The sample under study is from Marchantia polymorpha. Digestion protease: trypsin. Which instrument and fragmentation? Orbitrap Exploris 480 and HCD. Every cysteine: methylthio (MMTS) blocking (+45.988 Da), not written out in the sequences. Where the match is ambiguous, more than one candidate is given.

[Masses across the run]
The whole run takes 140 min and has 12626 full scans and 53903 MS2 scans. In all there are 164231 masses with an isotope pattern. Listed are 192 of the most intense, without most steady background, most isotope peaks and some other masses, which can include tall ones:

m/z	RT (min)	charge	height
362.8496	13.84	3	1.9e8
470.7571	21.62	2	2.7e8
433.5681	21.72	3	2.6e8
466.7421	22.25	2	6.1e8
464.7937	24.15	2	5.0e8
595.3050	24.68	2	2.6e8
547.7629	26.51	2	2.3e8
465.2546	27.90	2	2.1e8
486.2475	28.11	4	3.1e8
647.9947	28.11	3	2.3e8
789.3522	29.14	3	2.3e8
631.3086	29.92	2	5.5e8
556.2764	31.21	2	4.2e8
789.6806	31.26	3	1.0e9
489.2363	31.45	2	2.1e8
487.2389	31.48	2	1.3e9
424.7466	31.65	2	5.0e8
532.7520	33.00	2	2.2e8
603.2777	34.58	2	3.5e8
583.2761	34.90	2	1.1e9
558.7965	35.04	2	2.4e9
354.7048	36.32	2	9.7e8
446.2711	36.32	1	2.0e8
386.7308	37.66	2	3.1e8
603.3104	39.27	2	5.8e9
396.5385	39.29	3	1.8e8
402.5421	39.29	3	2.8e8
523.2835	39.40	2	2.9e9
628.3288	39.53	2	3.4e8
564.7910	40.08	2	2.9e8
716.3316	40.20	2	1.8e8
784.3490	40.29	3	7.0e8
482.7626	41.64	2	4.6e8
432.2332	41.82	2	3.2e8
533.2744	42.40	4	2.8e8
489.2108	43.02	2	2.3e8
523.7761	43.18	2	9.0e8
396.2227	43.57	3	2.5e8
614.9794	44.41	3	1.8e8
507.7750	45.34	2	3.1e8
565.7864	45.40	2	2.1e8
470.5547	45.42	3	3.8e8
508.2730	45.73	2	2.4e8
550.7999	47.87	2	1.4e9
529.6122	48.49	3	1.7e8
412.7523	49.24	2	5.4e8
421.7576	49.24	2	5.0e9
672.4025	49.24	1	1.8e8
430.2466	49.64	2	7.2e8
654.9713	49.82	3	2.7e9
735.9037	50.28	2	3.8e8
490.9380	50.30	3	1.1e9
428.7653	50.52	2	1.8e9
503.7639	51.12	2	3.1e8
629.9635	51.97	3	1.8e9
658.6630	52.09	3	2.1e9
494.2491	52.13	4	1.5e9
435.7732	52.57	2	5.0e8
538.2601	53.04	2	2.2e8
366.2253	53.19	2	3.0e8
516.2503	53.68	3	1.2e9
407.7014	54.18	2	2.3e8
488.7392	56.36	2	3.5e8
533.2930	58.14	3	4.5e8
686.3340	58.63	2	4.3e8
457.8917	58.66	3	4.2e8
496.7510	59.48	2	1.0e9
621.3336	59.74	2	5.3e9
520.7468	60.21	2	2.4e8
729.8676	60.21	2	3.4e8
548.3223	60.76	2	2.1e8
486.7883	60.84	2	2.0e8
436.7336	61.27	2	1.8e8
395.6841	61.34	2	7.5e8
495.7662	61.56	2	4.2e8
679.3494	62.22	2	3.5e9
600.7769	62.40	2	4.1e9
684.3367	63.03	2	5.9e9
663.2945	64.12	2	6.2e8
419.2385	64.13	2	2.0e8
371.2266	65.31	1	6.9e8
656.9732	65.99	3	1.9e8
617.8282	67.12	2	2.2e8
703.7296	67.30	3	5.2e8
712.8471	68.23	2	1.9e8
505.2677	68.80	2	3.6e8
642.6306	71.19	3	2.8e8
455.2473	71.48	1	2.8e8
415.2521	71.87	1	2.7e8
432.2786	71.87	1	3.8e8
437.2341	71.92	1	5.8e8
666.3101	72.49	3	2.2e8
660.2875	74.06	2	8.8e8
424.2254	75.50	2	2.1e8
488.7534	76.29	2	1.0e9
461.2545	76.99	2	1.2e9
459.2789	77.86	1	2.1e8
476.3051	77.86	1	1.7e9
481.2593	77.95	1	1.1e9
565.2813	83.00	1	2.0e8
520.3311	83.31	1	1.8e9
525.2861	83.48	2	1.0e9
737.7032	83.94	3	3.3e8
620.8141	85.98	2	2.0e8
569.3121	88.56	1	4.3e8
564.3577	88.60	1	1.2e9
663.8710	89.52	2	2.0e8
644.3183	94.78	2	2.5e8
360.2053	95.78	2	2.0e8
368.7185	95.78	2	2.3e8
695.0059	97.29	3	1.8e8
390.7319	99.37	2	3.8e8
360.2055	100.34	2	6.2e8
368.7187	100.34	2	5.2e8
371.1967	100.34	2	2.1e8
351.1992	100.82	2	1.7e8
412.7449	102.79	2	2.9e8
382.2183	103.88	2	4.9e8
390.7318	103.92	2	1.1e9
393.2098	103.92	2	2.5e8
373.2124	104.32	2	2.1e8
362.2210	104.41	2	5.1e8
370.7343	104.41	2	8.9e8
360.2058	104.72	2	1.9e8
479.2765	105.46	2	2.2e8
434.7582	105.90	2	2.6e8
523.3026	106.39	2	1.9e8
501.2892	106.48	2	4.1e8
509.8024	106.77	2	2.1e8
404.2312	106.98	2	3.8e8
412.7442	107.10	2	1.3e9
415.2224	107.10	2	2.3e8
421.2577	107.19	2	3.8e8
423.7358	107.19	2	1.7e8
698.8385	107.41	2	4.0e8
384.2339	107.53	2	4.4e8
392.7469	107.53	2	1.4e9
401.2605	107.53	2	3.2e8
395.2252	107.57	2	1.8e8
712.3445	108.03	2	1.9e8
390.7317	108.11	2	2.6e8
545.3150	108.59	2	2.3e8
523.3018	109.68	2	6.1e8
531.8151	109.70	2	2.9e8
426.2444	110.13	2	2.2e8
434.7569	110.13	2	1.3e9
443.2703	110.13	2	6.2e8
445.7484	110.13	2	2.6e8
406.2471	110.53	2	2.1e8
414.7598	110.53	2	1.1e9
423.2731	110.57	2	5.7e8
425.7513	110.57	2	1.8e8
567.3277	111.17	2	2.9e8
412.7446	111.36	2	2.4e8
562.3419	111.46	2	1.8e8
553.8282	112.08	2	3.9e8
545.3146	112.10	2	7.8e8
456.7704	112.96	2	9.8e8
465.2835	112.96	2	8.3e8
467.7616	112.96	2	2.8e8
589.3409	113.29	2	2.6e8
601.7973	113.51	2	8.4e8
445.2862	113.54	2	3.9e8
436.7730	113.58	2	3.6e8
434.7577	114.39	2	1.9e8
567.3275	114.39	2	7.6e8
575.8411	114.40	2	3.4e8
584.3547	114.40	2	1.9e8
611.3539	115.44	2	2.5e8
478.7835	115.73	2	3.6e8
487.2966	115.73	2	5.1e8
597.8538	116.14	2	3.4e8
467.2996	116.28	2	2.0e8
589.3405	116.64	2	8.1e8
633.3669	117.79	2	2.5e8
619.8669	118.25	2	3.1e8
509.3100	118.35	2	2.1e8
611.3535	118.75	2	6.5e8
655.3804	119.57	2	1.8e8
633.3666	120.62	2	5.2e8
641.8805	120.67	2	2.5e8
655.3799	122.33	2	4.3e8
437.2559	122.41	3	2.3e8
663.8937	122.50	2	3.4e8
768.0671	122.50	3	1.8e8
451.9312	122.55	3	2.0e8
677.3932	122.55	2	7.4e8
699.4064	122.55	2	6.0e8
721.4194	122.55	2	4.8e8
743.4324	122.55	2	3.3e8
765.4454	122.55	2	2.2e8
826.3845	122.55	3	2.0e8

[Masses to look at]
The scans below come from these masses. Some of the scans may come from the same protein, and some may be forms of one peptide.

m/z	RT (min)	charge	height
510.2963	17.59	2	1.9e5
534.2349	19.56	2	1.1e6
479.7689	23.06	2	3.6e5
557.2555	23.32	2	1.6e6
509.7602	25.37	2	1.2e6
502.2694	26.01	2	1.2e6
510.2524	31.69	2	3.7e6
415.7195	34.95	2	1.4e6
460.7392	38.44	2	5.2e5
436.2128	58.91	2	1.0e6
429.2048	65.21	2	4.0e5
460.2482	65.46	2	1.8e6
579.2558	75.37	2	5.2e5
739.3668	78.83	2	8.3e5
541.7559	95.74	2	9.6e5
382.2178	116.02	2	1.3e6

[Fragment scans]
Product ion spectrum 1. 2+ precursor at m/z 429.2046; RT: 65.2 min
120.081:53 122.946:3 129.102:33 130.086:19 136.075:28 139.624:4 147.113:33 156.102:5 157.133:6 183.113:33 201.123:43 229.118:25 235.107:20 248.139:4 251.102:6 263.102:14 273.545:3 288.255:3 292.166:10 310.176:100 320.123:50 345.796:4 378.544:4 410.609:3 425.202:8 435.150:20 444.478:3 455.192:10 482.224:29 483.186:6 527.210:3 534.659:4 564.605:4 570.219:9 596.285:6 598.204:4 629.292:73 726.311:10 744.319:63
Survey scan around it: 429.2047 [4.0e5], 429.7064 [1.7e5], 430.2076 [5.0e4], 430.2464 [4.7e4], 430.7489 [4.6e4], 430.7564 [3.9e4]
Matched peaks: [(147.113, "y1 +K"), (310.176, "y2 +Y"), (425.202, "y3 +D"), (482.224, "y4 +G"), (629.292, "y5 +F"), (744.319, "y6 +D"), (229.118, "b2 +LD"), (129.102, "y1-H2O"), (130.086, "y1-NH3"), (292.166, "y2-H2O"), (726.311, "y6-H2O"), (201.123, "a2"), (235.107, "internal DF-CO"), (263.102, "internal DF"), (320.123, "internal DFG"), (435.150, "internal DFGD"), (483.186, "internal FGDY"), (120.081, "imm(F)"), (136.075, "imm(Y)")]
Plausible peptides:
1) LDFGDYK	almost certain, 99%
From: Protein ENHANCED DISEASE RESISTANCE 2 C-terminal domain-containing protein (AXG93_2189s1250, A0A176WSA6)

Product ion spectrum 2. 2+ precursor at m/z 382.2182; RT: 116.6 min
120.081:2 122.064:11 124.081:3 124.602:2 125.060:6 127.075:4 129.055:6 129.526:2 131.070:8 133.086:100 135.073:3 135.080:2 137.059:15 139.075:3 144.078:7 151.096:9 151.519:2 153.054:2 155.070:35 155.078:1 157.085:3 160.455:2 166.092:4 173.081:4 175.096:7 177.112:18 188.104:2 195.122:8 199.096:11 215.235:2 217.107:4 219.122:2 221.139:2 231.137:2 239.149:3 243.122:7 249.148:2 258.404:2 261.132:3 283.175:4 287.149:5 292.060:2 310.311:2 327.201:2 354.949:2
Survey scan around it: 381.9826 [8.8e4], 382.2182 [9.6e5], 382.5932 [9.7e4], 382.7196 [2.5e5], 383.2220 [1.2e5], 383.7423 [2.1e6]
Matched peaks: no assignments
Plausible peptides: unassigned

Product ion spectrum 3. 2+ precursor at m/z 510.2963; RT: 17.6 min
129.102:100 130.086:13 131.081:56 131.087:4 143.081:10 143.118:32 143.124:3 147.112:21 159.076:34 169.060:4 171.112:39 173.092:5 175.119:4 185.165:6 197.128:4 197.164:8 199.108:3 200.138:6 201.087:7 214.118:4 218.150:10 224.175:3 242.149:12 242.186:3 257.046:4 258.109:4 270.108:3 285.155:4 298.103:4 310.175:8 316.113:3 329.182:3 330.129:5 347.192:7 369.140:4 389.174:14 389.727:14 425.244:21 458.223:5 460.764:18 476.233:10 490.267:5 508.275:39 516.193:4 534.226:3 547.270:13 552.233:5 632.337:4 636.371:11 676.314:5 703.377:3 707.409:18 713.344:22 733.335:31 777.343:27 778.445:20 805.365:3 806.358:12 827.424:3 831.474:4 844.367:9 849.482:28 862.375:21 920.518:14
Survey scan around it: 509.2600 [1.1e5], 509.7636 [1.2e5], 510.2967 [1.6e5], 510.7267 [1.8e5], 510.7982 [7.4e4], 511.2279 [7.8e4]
Matched peaks: [(147.112, "y1 +K"), (310.175, "y2 +Y"), (508.275, "y4 +PT"), (636.371, "y5 +K"), (707.409, "y6 +A"), (778.445, "y7 +A"), (389.727, "y7++"), (849.482, "y8 +A"), (425.244, "y8++"), (920.518, "y9 +A"), (460.764, "y9++"), (171.112, "b2 +VA"), (242.149, "b3 +A"), (129.102, "y1-H2O"), (130.086, "y1-NH3"), (490.267, "y4-H2O"), (831.474, "y8-H2O"), (143.118, "a2"), (214.118, "internal AAA"), (285.155, "internal AAAA")]
Plausible peptides:
1) VAAAAKPTYK	almost certain, 99%
From: UDP-glucose 4,6-dehydratase (AXG93_4666s1170, A0A176W4M3)

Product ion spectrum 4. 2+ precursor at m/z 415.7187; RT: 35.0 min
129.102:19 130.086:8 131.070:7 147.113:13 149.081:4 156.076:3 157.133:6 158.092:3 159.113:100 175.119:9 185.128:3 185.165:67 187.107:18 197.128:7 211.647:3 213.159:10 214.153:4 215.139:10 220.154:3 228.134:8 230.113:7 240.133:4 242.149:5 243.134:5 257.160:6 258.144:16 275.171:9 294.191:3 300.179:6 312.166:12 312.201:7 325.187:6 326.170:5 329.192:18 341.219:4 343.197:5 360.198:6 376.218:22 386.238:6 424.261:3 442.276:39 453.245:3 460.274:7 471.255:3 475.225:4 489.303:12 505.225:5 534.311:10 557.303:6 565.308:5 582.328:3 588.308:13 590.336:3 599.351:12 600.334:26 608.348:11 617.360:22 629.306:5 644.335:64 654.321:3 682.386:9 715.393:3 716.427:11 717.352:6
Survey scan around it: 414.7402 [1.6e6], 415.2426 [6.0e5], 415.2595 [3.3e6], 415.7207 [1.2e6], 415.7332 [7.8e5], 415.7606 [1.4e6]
Matched peaks: [(175.119, "y1 +R"), (329.192, "y3 +PG"), (442.276, "y4 +L"), (557.303, "y5 +D"), (644.335, "y6 +S"), (187.107, "b2 +SV"), (158.092, "y1-NH3"), (312.166, "y3-NH3"), (159.113, "a2"), (326.170, "internal DLP")]
Plausible peptides:
1) SVSDLPGR	more likely than not, 75%
From: Protein ENHANCED DISEASE RESISTANCE 2 C-terminal domain-containing protein (AXG93_2189s1250, A0A176WSA6), if the peptide is right

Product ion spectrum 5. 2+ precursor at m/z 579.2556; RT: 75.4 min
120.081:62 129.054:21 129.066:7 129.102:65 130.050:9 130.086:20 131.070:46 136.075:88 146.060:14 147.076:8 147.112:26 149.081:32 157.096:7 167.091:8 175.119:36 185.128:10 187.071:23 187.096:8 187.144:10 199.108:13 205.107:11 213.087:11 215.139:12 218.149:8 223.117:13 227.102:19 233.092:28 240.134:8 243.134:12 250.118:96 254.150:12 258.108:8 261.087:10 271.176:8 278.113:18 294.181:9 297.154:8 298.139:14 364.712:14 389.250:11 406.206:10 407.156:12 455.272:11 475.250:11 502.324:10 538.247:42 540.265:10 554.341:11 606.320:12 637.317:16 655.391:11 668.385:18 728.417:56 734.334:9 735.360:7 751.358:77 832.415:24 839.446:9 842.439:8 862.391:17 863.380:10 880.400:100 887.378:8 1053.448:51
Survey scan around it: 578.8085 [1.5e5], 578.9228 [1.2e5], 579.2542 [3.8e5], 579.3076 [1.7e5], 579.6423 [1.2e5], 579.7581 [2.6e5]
Matched peaks: [(175.119, "y1 +R"), (389.250, "y3 +TL"), (538.247, "y4 +C"), (637.317, "y5 +V"), (751.358, "y6 +N"), (880.400, "y7 +E"), (278.113, "b2 +NY"), (407.156, "b3 +E"), (271.176, "y2-NH3"), (734.334, "y6-NH3"), (862.391, "y7-H2O"), (863.380, "y7-NH3"), (261.087, "b2-NH3"), (250.118, "a2"), (136.075, "imm(Y)")]
Plausible peptides:
1) NYENVCTLR	almost certain, 99%
From: UDP-glucose 4,6-dehydratase (AXG93_4666s1170, A0A176W4M3)

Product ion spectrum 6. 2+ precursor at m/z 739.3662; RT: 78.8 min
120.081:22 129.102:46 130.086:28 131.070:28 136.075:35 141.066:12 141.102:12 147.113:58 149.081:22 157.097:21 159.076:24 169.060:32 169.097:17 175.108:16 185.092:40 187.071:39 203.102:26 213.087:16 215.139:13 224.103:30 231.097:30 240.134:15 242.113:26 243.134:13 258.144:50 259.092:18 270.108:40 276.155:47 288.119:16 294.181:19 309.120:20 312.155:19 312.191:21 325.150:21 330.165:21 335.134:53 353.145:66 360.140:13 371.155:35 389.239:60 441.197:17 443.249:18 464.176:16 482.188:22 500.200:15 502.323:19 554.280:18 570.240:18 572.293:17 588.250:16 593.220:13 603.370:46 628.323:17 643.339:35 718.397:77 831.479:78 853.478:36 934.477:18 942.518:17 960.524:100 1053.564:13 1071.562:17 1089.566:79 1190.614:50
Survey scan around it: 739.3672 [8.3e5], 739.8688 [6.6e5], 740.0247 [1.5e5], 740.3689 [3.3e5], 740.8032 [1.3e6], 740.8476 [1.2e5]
Matched peaks: [(147.113, "y1 +K"), (276.155, "y2 +E"), (389.239, "y3 +I"), (502.323, "y4 +I"), (603.370, "y5 +T"), (718.397, "y6 +D"), (831.479, "y7 +L"), (960.524, "y8 +E"), (1089.566, "y9 +E"), (1190.614, "y10 +T"), (187.071, "b2 +EG"), (288.119, "b3 +T"), (129.102, "y1-H2O"), (130.086, "y1-NH3"), (258.144, "y2-H2O"), (942.518, "y8-H2O"), (1071.562, "y9-H2O"), (169.060, "b2-H2O"), (270.108, "b3-H2O"), (371.155, "b4-H2O"), (500.200, "b5-H2O"), (159.076, "a2"), (175.108, "internal TT-CO"), (185.092, "internal TT-H2O"), (203.102, "internal TT"), (213.087, "internal TE-H2O"), (215.139, "internal TI"), (231.097, "internal TE"), (243.134, "internal EL"), (259.092, "internal EE"), (312.155, "internal LDT-H2O"), (330.165, "internal LDT"), (360.140, "internal TEE"), (443.249, "internal LDTI")]
Plausible peptides:
1) EGTTEELDTIIEK	almost certain, 99%
From: DUF4378 domain-containing protein (AXG93_4118s1050, A0A176W2H5)

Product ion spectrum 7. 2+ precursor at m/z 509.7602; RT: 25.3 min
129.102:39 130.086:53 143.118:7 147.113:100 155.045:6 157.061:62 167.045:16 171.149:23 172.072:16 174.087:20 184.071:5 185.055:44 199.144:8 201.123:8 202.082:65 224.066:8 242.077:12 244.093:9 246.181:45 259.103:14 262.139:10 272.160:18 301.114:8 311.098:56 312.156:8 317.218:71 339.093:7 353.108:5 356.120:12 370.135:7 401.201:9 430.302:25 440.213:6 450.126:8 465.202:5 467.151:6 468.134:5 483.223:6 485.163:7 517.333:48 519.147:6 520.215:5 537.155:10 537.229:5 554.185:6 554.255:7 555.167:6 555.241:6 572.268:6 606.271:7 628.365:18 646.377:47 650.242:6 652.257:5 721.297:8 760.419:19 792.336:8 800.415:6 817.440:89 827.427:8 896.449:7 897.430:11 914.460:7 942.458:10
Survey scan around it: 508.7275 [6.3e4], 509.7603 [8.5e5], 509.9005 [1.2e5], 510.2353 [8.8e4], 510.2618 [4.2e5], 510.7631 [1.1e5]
Matched peaks: [(147.113, "y1 +K"), (246.181, "y2 +V"), (317.218, "y3 +A"), (430.302, "y4 +I"), (517.333, "y5 +S"), (646.377, "y6 +E"), (760.419, "y7 +N"), (817.440, "y8 +G"), (202.082, "b2 +SN"), (259.103, "b3 +G"), (129.102, "y1-H2O"), (130.086, "y1-NH3"), (628.365, "y6-H2O"), (800.415, "y8-NH3"), (914.460, "y9-NH3"), (184.071, "b2-H2O"), (185.055, "b2-NH3"), (242.077, "b3-NH3"), (356.120, "b4-NH3"), (485.163, "b5-NH3"), (174.087, "a2"), (172.072, "internal NG"), (201.123, "internal SI"), (244.093, "internal NE"), (272.160, "internal SIA"), (301.114, "internal GNE"), (401.201, "internal ESIA")]
Plausible peptides:
1) SNGNESIAVK	almost certain, 99%
From: UDP-glucose 4,6-dehydratase (AXG93_4666s1170, A0A176W4M3)

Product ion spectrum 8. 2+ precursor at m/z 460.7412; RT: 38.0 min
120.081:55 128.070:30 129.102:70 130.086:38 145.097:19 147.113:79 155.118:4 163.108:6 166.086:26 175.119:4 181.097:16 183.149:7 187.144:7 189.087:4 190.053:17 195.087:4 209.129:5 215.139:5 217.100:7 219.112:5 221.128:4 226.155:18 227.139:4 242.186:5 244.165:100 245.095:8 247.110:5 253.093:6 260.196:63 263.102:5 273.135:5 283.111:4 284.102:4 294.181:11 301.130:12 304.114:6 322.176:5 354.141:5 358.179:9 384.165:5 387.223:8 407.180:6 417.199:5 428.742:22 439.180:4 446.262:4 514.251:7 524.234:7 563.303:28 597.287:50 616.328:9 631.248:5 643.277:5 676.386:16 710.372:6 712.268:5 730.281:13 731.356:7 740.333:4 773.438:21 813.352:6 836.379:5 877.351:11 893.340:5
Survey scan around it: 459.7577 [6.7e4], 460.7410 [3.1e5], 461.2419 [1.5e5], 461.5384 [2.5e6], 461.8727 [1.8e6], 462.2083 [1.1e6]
Matched peaks: [(147.113, "y1 +K"), (260.196, "y2 +L"), (563.303, "y5 +TSD"), (676.386, "y6 +I"), (773.438, "y7 +P"), (387.223, "y7++"), (245.095, "b2 +M(+15.99)P"), (358.179, "b3 +I"), (129.102, "y1-H2O"), (130.086, "y1-NH3"), (242.186, "y2-H2O"), (181.097, "b2-CH4SO"), (294.181, "b3-CH4SO"), (597.287, "b6-CH4SO"), (643.277, "b6-H2O"), (710.372, "b7-CH4SO"), (217.100, "a2"), (428.742, "p-CH4SO++"), (304.114, "internal TSD"), (417.199, "internal ITSD"), (514.251, "internal PITSD")]
Plausible peptides:
1) M(+15.99)PITSDLK	almost certain, 99%
From: UDP-glucose 4,6-dehydratase (AXG93_4666s1170, A0A176W4M3)

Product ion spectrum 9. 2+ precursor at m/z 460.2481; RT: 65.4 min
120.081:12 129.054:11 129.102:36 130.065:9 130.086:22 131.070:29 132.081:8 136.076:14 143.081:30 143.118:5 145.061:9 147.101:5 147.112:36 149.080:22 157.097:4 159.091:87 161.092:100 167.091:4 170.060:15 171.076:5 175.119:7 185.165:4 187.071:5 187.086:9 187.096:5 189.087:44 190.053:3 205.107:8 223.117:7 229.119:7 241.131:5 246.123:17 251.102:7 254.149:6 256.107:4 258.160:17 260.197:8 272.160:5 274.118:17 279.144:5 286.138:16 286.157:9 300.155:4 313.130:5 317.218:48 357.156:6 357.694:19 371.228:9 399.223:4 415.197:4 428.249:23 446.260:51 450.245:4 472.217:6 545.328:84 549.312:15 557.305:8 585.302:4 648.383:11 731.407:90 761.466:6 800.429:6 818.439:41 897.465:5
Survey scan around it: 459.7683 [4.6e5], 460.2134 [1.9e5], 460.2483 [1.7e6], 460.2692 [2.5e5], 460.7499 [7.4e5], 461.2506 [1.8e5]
Matched peaks: [(147.112, "y1 +K"), (260.197, "y2 +L"), (317.218, "y3 +G"), (446.260, "y4 +E"), (545.328, "y5 +V"), (731.407, "y6 +W"), (818.439, "y7 +S"), (189.087, "b2 +TS"), (129.102, "y1-H2O"), (130.086, "y1-NH3"), (428.249, "y4-H2O"), (357.694, "y6-NH3++"), (800.429, "y7-H2O"), (171.076, "b2-H2O"), (357.156, "b3-H2O"), (161.092, "a2"), (187.071, "internal EG"), (229.119, "internal VE"), (246.123, "internal SW-CO"), (256.107, "internal SW-H2O"), (258.160, "internal WV-CO"), (274.118, "internal SW"), (286.138, "internal VEG"), (286.157, "internal WV"), (300.155, "internal EGL"), (399.223, "internal VEGL"), (415.197, "internal WVE"), (472.217, "internal WVEG"), (159.091, "imm(W)")]
Plausible peptides:
1) TSWVEGLK	almost certain, 99%
From: UDP-glucose 4,6-dehydratase (AXG93_4666s1170, A0A176W4M3)

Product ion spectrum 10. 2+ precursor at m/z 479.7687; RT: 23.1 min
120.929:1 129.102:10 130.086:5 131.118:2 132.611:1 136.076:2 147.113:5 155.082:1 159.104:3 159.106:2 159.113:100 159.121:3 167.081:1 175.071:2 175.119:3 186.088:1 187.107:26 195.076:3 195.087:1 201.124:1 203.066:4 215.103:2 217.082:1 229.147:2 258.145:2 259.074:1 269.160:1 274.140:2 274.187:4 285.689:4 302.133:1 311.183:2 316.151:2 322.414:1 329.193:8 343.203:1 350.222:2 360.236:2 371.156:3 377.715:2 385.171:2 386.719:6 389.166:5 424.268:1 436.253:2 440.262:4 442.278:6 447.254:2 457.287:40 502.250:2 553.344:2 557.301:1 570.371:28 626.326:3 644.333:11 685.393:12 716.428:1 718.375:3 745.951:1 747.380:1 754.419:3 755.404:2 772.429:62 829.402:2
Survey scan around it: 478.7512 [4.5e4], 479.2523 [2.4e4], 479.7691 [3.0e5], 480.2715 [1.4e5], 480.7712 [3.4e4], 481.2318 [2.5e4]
Matched peaks: [(147.113, "y1 +K"), (360.236, "y3 +GR"), (457.287, "y4 +P"), (229.147, "y4++"), (570.371, "y5 +L"), (285.689, "y5++"), (685.393, "y6 +D"), (343.203, "y6++"), (772.429, "y7 +S"), (386.719, "y7++"), (436.253, "y8++ +V"), (187.107, "b2 +SV"), (274.140, "b3 +S"), (389.166, "b4 +D"), (502.250, "b5 +L"), (129.102, "y1-H2O"), (130.086, "y1-NH3"), (440.262, "y4-NH3"), (553.344, "y5-NH3"), (754.419, "y7-H2O"), (755.404, "y7-NH3"), (377.715, "y7-H2O++"), (371.156, "b4-H2O"), (159.113, "a2"), (155.082, "internal PG"), (175.071, "internal SD-CO"), (203.066, "internal SD"), (302.133, "internal VSD"), (311.183, "internal PGR"), (316.151, "internal SDL"), (424.268, "internal LPGR")]
Plausible peptides:
1) SVSDLPGRK	almost certain, 99%
From: Protein ENHANCED DISEASE RESISTANCE 2 C-terminal domain-containing protein (AXG93_2189s1250, A0A176WSA6)

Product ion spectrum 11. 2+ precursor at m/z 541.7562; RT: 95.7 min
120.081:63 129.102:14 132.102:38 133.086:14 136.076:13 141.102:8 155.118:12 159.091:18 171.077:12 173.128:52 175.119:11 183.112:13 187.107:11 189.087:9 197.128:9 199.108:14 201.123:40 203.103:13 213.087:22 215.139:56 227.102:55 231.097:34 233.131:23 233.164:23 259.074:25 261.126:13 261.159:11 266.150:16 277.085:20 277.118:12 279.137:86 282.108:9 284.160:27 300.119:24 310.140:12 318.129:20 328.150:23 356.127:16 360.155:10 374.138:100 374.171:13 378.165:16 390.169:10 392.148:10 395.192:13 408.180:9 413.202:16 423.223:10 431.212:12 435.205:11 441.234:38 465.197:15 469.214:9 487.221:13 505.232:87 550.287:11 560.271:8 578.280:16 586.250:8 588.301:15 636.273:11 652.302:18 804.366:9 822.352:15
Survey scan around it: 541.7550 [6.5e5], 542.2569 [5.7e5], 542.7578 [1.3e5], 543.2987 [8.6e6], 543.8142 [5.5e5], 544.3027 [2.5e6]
Matched peaks: [(132.102, "y1 +L"), (279.137, "y2 +M(+15.99)"), (408.180, "y3 +E"), (505.232, "y4 +P"), (652.302, "y5 +F"), (201.123, "b2 +LS"), (431.212, "b4 +TE"), (578.280, "b5 +F"), (215.139, "y2-CH4SO"), (261.126, "y2-H2O"), (390.169, "y3-H2O"), (441.234, "y4-CH4SO"), (487.221, "y4-H2O"), (588.301, "y5-CH4SO"), (183.112, "b2-H2O"), (284.160, "b3-H2O"), (413.202, "b4-H2O"), (560.271, "b5-H2O"), (173.128, "a2"), (550.287, "a5"), (300.119, "internal STE-H2O"), (318.129, "internal STE"), (356.127, "internal PEM(+15.99)-H2O"), (360.155, "internal TEF-H2O"), (374.138, "internal PEM(+15.99)"), (374.171, "internal EFP"), (378.165, "internal TEF"), (465.197, "internal STEF"), (120.081, "imm(F)")]
Plausible peptides:
1) LSTEFPEM(+15.99)L	almost certain, 99%
From: UDP-glucose 4,6-dehydratase (AXG93_4666s1170, A0A176W4M3)

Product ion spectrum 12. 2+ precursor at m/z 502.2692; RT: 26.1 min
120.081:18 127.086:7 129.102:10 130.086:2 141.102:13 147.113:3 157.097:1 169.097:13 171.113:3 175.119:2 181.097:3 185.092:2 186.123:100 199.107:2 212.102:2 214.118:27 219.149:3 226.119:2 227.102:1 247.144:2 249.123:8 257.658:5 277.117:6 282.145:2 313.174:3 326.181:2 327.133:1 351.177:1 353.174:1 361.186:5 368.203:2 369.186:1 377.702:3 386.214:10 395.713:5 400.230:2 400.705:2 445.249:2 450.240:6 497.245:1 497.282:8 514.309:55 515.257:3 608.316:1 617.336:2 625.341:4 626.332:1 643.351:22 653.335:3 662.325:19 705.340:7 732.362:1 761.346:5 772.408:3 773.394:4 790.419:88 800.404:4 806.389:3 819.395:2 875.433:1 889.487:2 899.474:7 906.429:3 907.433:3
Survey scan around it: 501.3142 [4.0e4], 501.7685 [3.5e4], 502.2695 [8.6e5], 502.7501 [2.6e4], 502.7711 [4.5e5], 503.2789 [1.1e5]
Matched peaks: [(147.113, "y1 +K"), (514.309, "y4 +PNR"), (257.658, "y4++"), (643.351, "y5 +E"), (790.419, "y6 +F"), (395.713, "y6++"), (889.487, "y7 +V"), (445.249, "y7++"), (214.118, "b2 +NV"), (361.186, "b3 +F"), (129.102, "y1-H2O"), (130.086, "y1-NH3"), (400.230, "y3-NH3"), (497.282, "y4-NH3"), (625.341, "y5-H2O"), (313.174, "y5-H2O++"), (772.408, "y6-H2O"), (773.394, "y6-NH3"), (186.123, "a2"), (199.107, "internal EP-CO"), (212.102, "internal PN"), (219.149, "internal VF-CO"), (227.102, "internal EP"), (247.144, "internal VF"), (249.123, "internal FE-CO"), (277.117, "internal FE"), (368.203, "internal PNR"), (497.245, "internal EPNR"), (120.081, "imm(F)")]
Plausible peptides:
1) NVFEPNRK	almost certain, 99%
From: a variant or close relative of UDP-glucose 4,6-dehydratase (AXG93_4666s1170, A0A176W4M3)

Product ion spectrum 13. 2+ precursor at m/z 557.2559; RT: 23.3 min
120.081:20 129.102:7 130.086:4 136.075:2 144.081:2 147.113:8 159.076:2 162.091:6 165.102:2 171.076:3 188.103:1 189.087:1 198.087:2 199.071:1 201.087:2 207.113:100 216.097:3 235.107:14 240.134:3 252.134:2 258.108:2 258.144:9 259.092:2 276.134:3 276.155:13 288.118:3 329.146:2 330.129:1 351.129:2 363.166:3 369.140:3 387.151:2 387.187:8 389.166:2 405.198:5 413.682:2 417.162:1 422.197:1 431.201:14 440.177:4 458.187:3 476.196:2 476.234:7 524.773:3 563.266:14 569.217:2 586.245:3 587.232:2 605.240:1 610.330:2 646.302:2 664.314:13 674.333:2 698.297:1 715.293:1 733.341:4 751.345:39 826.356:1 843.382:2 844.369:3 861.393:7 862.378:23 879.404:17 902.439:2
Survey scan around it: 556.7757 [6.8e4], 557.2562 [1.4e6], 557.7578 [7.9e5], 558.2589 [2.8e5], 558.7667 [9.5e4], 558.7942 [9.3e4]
Matched peaks: [(147.113, "y1 +K"), (276.155, "y2 +E"), (405.198, "y3 +E"), (476.234, "y4 +A"), (563.266, "y5 +S"), (664.314, "y6 +T"), (751.345, "y7 +S"), (879.404, "y8 +Q"), (235.107, "b2 +SF"), (363.166, "b3 +Q"), (129.102, "y1-H2O"), (130.086, "y1-NH3"), (258.144, "y2-H2O"), (387.187, "y3-H2O"), (646.302, "y6-H2O"), (733.341, "y7-H2O"), (861.393, "y8-H2O"), (862.378, "y8-NH3"), (431.201, "y8-H2O++"), (207.113, "a2"), (159.076, "internal SA"), (171.076, "internal ST-H2O"), (188.103, "internal QS-CO"), (189.087, "internal ST"), (198.087, "internal QS-H2O"), (201.087, "internal AE"), (216.097, "internal QS"), (259.092, "internal EE"), (276.134, "internal FQ"), (288.118, "internal SAE"), (330.129, "internal AEE"), (389.166, "internal TSAE"), (417.162, "internal SAEE"), (120.081, "imm(F)")]
Plausible peptides:
1) SFQSTSAEEK	almost certain, 99%
From: Protein ENHANCED DISEASE RESISTANCE 2 C-terminal domain-containing protein (AXG93_2189s1250, A0A176WSA6)

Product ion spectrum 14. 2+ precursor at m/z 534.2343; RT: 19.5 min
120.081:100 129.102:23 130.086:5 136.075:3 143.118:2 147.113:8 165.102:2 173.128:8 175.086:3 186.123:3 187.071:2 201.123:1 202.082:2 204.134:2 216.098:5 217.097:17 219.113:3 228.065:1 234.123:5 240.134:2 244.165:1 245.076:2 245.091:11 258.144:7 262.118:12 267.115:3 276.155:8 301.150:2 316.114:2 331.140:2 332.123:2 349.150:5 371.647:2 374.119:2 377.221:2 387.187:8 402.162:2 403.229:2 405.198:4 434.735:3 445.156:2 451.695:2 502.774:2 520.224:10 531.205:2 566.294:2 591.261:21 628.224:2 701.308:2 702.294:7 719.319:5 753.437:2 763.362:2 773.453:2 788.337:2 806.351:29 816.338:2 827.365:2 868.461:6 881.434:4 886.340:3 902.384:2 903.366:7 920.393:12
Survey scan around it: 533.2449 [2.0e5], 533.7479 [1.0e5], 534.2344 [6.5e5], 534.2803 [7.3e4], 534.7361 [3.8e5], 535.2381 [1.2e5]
Matched peaks: [(147.113, "y1 +K"), (276.155, "y2 +E"), (405.198, "y3 +E"), (520.224, "y4 +D"), (591.261, "y5 +A"), (719.319, "y6 +Q"), (806.351, "y7 +S"), (920.393, "y8 +N"), (262.118, "b2 +FN"), (349.150, "b3 +S"), (129.102, "y1-H2O"), (130.086, "y1-NH3"), (258.144, "y2-H2O"), (387.187, "y3-H2O"), (701.308, "y6-H2O"), (702.294, "y6-NH3"), (788.337, "y7-H2O"), (902.384, "y8-H2O"), (903.366, "y8-NH3"), (451.695, "y8-H2O++"), (245.091, "b2-NH3"), (331.140, "b3-H2O"), (332.123, "b3-NH3"), (234.123, "a2"), (187.071, "internal AD"), (202.082, "internal NS"), (216.098, "internal SQ"), (245.076, "internal DE"), (316.114, "internal ADE"), (374.119, "internal DEE"), (402.162, "internal SQAD"), (445.156, "internal ADEE"), (120.081, "imm(F)")]
Plausible peptides:
1) FNSQADEEK	almost certain, 99%
From: UDP-glucose 4,6-dehydratase (AXG93_4666s1170, A0A176W4M3)
Likely also present: GKDSLYAQGK (2+, m/z 533.78): b2 186.123, y2 204.134, b3 301.150, y4 403.229, y5 566.294, y8 881.434

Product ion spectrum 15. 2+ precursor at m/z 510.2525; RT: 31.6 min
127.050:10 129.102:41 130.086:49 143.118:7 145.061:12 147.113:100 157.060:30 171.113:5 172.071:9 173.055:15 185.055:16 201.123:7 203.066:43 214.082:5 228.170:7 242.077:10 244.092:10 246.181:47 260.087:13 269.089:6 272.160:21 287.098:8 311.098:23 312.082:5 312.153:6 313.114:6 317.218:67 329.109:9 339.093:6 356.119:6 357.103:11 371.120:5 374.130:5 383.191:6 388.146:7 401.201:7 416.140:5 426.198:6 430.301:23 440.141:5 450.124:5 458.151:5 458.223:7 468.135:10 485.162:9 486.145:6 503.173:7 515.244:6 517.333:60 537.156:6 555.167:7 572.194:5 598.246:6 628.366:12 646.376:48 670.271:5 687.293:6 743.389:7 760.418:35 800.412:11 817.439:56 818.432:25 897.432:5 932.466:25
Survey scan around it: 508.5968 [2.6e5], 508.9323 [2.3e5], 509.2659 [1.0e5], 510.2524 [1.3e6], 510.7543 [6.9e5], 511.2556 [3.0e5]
Compared with scan 7, this peptide measures about 0.98 Da heavier. Recurring here: scan 7's y1, y2, y3, y4, y5, y6, y7 and y8. Moved by the same mass: scan 7's b2 to 203.066, b3 to 260.087.
Matched peaks: [(147.113, "y1 +K"), (246.181, "y2 +V"), (317.218, "y3 +A"), (430.301, "y4 +I"), (517.333, "y5 +S"), (646.376, "y6 +E"), (760.418, "y7 +N"), (817.439, "y8 +G"), (932.466, "y9 +N(+0.98)"), (203.066, "b2 +SN(+0.98)"), (260.087, "b3 +G"), (374.130, "b4 +N"), (503.173, "b5 +E"), (129.102, "y1-H2O"), (130.086, "y1-NH3"), (228.170, "y2-H2O"), (628.366, "y6-H2O"), (743.389, "y7-NH3"), (800.412, "y8-NH3"), (458.223, "y9-NH3++"), (185.055, "b2-H2O"), (242.077, "b3-H2O"), (356.119, "b4-H2O"), (357.103, "b4-NH3"), (485.162, "b5-H2O"), (486.145, "b5-NH3"), (572.194, "b6-H2O"), (143.118, "internal AV-CO"), (145.061, "internal N(+0.98)G-CO"), (171.113, "internal AV"), (172.071, "internal GN"), (173.055, "internal N(+0.98)G"), (201.123, "internal SI"), (244.092, "internal NE"), (272.160, "internal SIA"), (287.098, "internal N(+0.98)GN"), (388.146, "internal GNES"), (401.201, "internal ESIA"), (416.140, "internal N(+0.98)GNE")]
Plausible peptides:
1) SN(+0.98)GNESIAVK	almost certain, 99%
From: UDP-glucose 4,6-dehydratase (AXG93_4666s1170, A0A176W4M3)

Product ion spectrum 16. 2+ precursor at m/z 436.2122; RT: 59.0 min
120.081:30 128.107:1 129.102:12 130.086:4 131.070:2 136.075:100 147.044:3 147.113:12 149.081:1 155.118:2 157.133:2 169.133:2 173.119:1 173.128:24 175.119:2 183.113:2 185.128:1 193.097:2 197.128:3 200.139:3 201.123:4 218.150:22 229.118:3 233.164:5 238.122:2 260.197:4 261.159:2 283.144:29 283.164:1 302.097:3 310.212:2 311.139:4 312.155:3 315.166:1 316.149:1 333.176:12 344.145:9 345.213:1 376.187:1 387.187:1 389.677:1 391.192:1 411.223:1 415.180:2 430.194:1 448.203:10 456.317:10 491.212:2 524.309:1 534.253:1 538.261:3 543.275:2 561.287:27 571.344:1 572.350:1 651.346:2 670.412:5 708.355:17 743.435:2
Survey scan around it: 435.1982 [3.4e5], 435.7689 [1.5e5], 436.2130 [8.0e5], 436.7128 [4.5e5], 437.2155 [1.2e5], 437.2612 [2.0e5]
Matched peaks: [(147.113, "y1 +K"), (218.150, "y2 +A"), (333.176, "y3 +D"), (448.203, "y4 +D"), (561.287, "y5 +L"), (708.355, "y6 +F"), (311.139, "b2 +YF"), (129.102, "y1-H2O"), (130.086, "y1-NH3"), (200.139, "y2-H2O"), (201.123, "y2-NH3"), (315.166, "y3-H2O"), (316.149, "y3-NH3"), (430.194, "y4-H2O"), (543.275, "y5-H2O"), (283.144, "a2"), (229.118, "internal LD"), (233.164, "internal FL-CO"), (261.159, "internal FL"), (302.097, "internal DDA"), (344.145, "internal LDD"), (376.187, "internal FLD"), (415.180, "internal LDDA"), (491.212, "internal FLDD"), (120.081, "imm(F)"), (136.075, "imm(Y)")]
Plausible peptides:
1) YFLDDAK	highly likely, 95%
From: UDP-glucose 4,6-dehydratase (AXG93_4666s1170, A0A176W4M3)

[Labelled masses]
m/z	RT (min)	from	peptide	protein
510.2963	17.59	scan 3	VAAAAKPTYK	UDP-glucose 4,6-dehydratase (A0A176W4M3)
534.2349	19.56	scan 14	FNSQADEEK	UDP-glucose 4,6-dehydratase (A0A176W4M3)
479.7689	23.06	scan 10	SVSDLPGRK	Protein ENHANCED DISEASE RESISTANCE 2 C-terminal domain-containing protein (A0A176WSA6)
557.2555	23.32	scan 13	SFQSTSAEEK	Protein ENHANCED DISEASE RESISTANCE 2 C-terminal domain-containing protein (A0A176WSA6)
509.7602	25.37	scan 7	SNGNESIAVK	UDP-glucose 4,6-dehydratase (A0A176W4M3)
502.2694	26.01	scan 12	NVFEPNRK	a variant or close relative of UDP-glucose 4,6-dehydratase (A0A176W4M3)
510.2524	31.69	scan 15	SN(+0.98)GNESIAVK	UDP-glucose 4,6-dehydratase (A0A176W4M3)
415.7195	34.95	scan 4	SVSDLPGR (uncertain)	Protein ENHANCED DISEASE RESISTANCE 2 C-terminal domain-containing protein (A0A176WSA6), if the peptide is right
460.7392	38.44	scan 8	M(+15.99)PITSDLK	UDP-glucose 4,6-dehydratase (A0A176W4M3)
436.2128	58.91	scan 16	YFLDDAK	UDP-glucose 4,6-dehydratase (A0A176W4M3)
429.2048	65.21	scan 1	LDFGDYK	Protein ENHANCED DISEASE RESISTANCE 2 C-terminal domain-containing protein (A0A176WSA6)
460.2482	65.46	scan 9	TSWVEGLK	UDP-glucose 4,6-dehydratase (A0A176W4M3)
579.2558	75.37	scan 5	NYENVCTLR	UDP-glucose 4,6-dehydratase (A0A176W4M3)
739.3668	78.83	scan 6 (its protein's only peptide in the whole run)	EGTTEELDTIIEK	DUF4378 domain-containing protein (A0A176W2H5) (rests on one peptide)
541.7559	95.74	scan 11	LSTEFPEM(+15.99)L	UDP-glucose 4,6-dehydratase (A0A176W4M3)
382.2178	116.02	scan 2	unlabelled	-

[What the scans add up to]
- Scans 1, 10 and 13: 3 peptides of Protein ENHANCED DISEASE RESISTANCE 2 C-terminal domain-containing protein (AXG93_2189s1250, A0A176WSA6). These scans cover residues 210-219, 230-238 and 596-602 of its 625 residues. Scan 4 may belong here too.
- Scans 3, 5, 7, 8, 9, 11, 12, 14, 15 and 16: 9 peptides of UDP-glucose 4,6-dehydratase (AXG93_4666s1170, A0A176W4M3) or of its close relatives.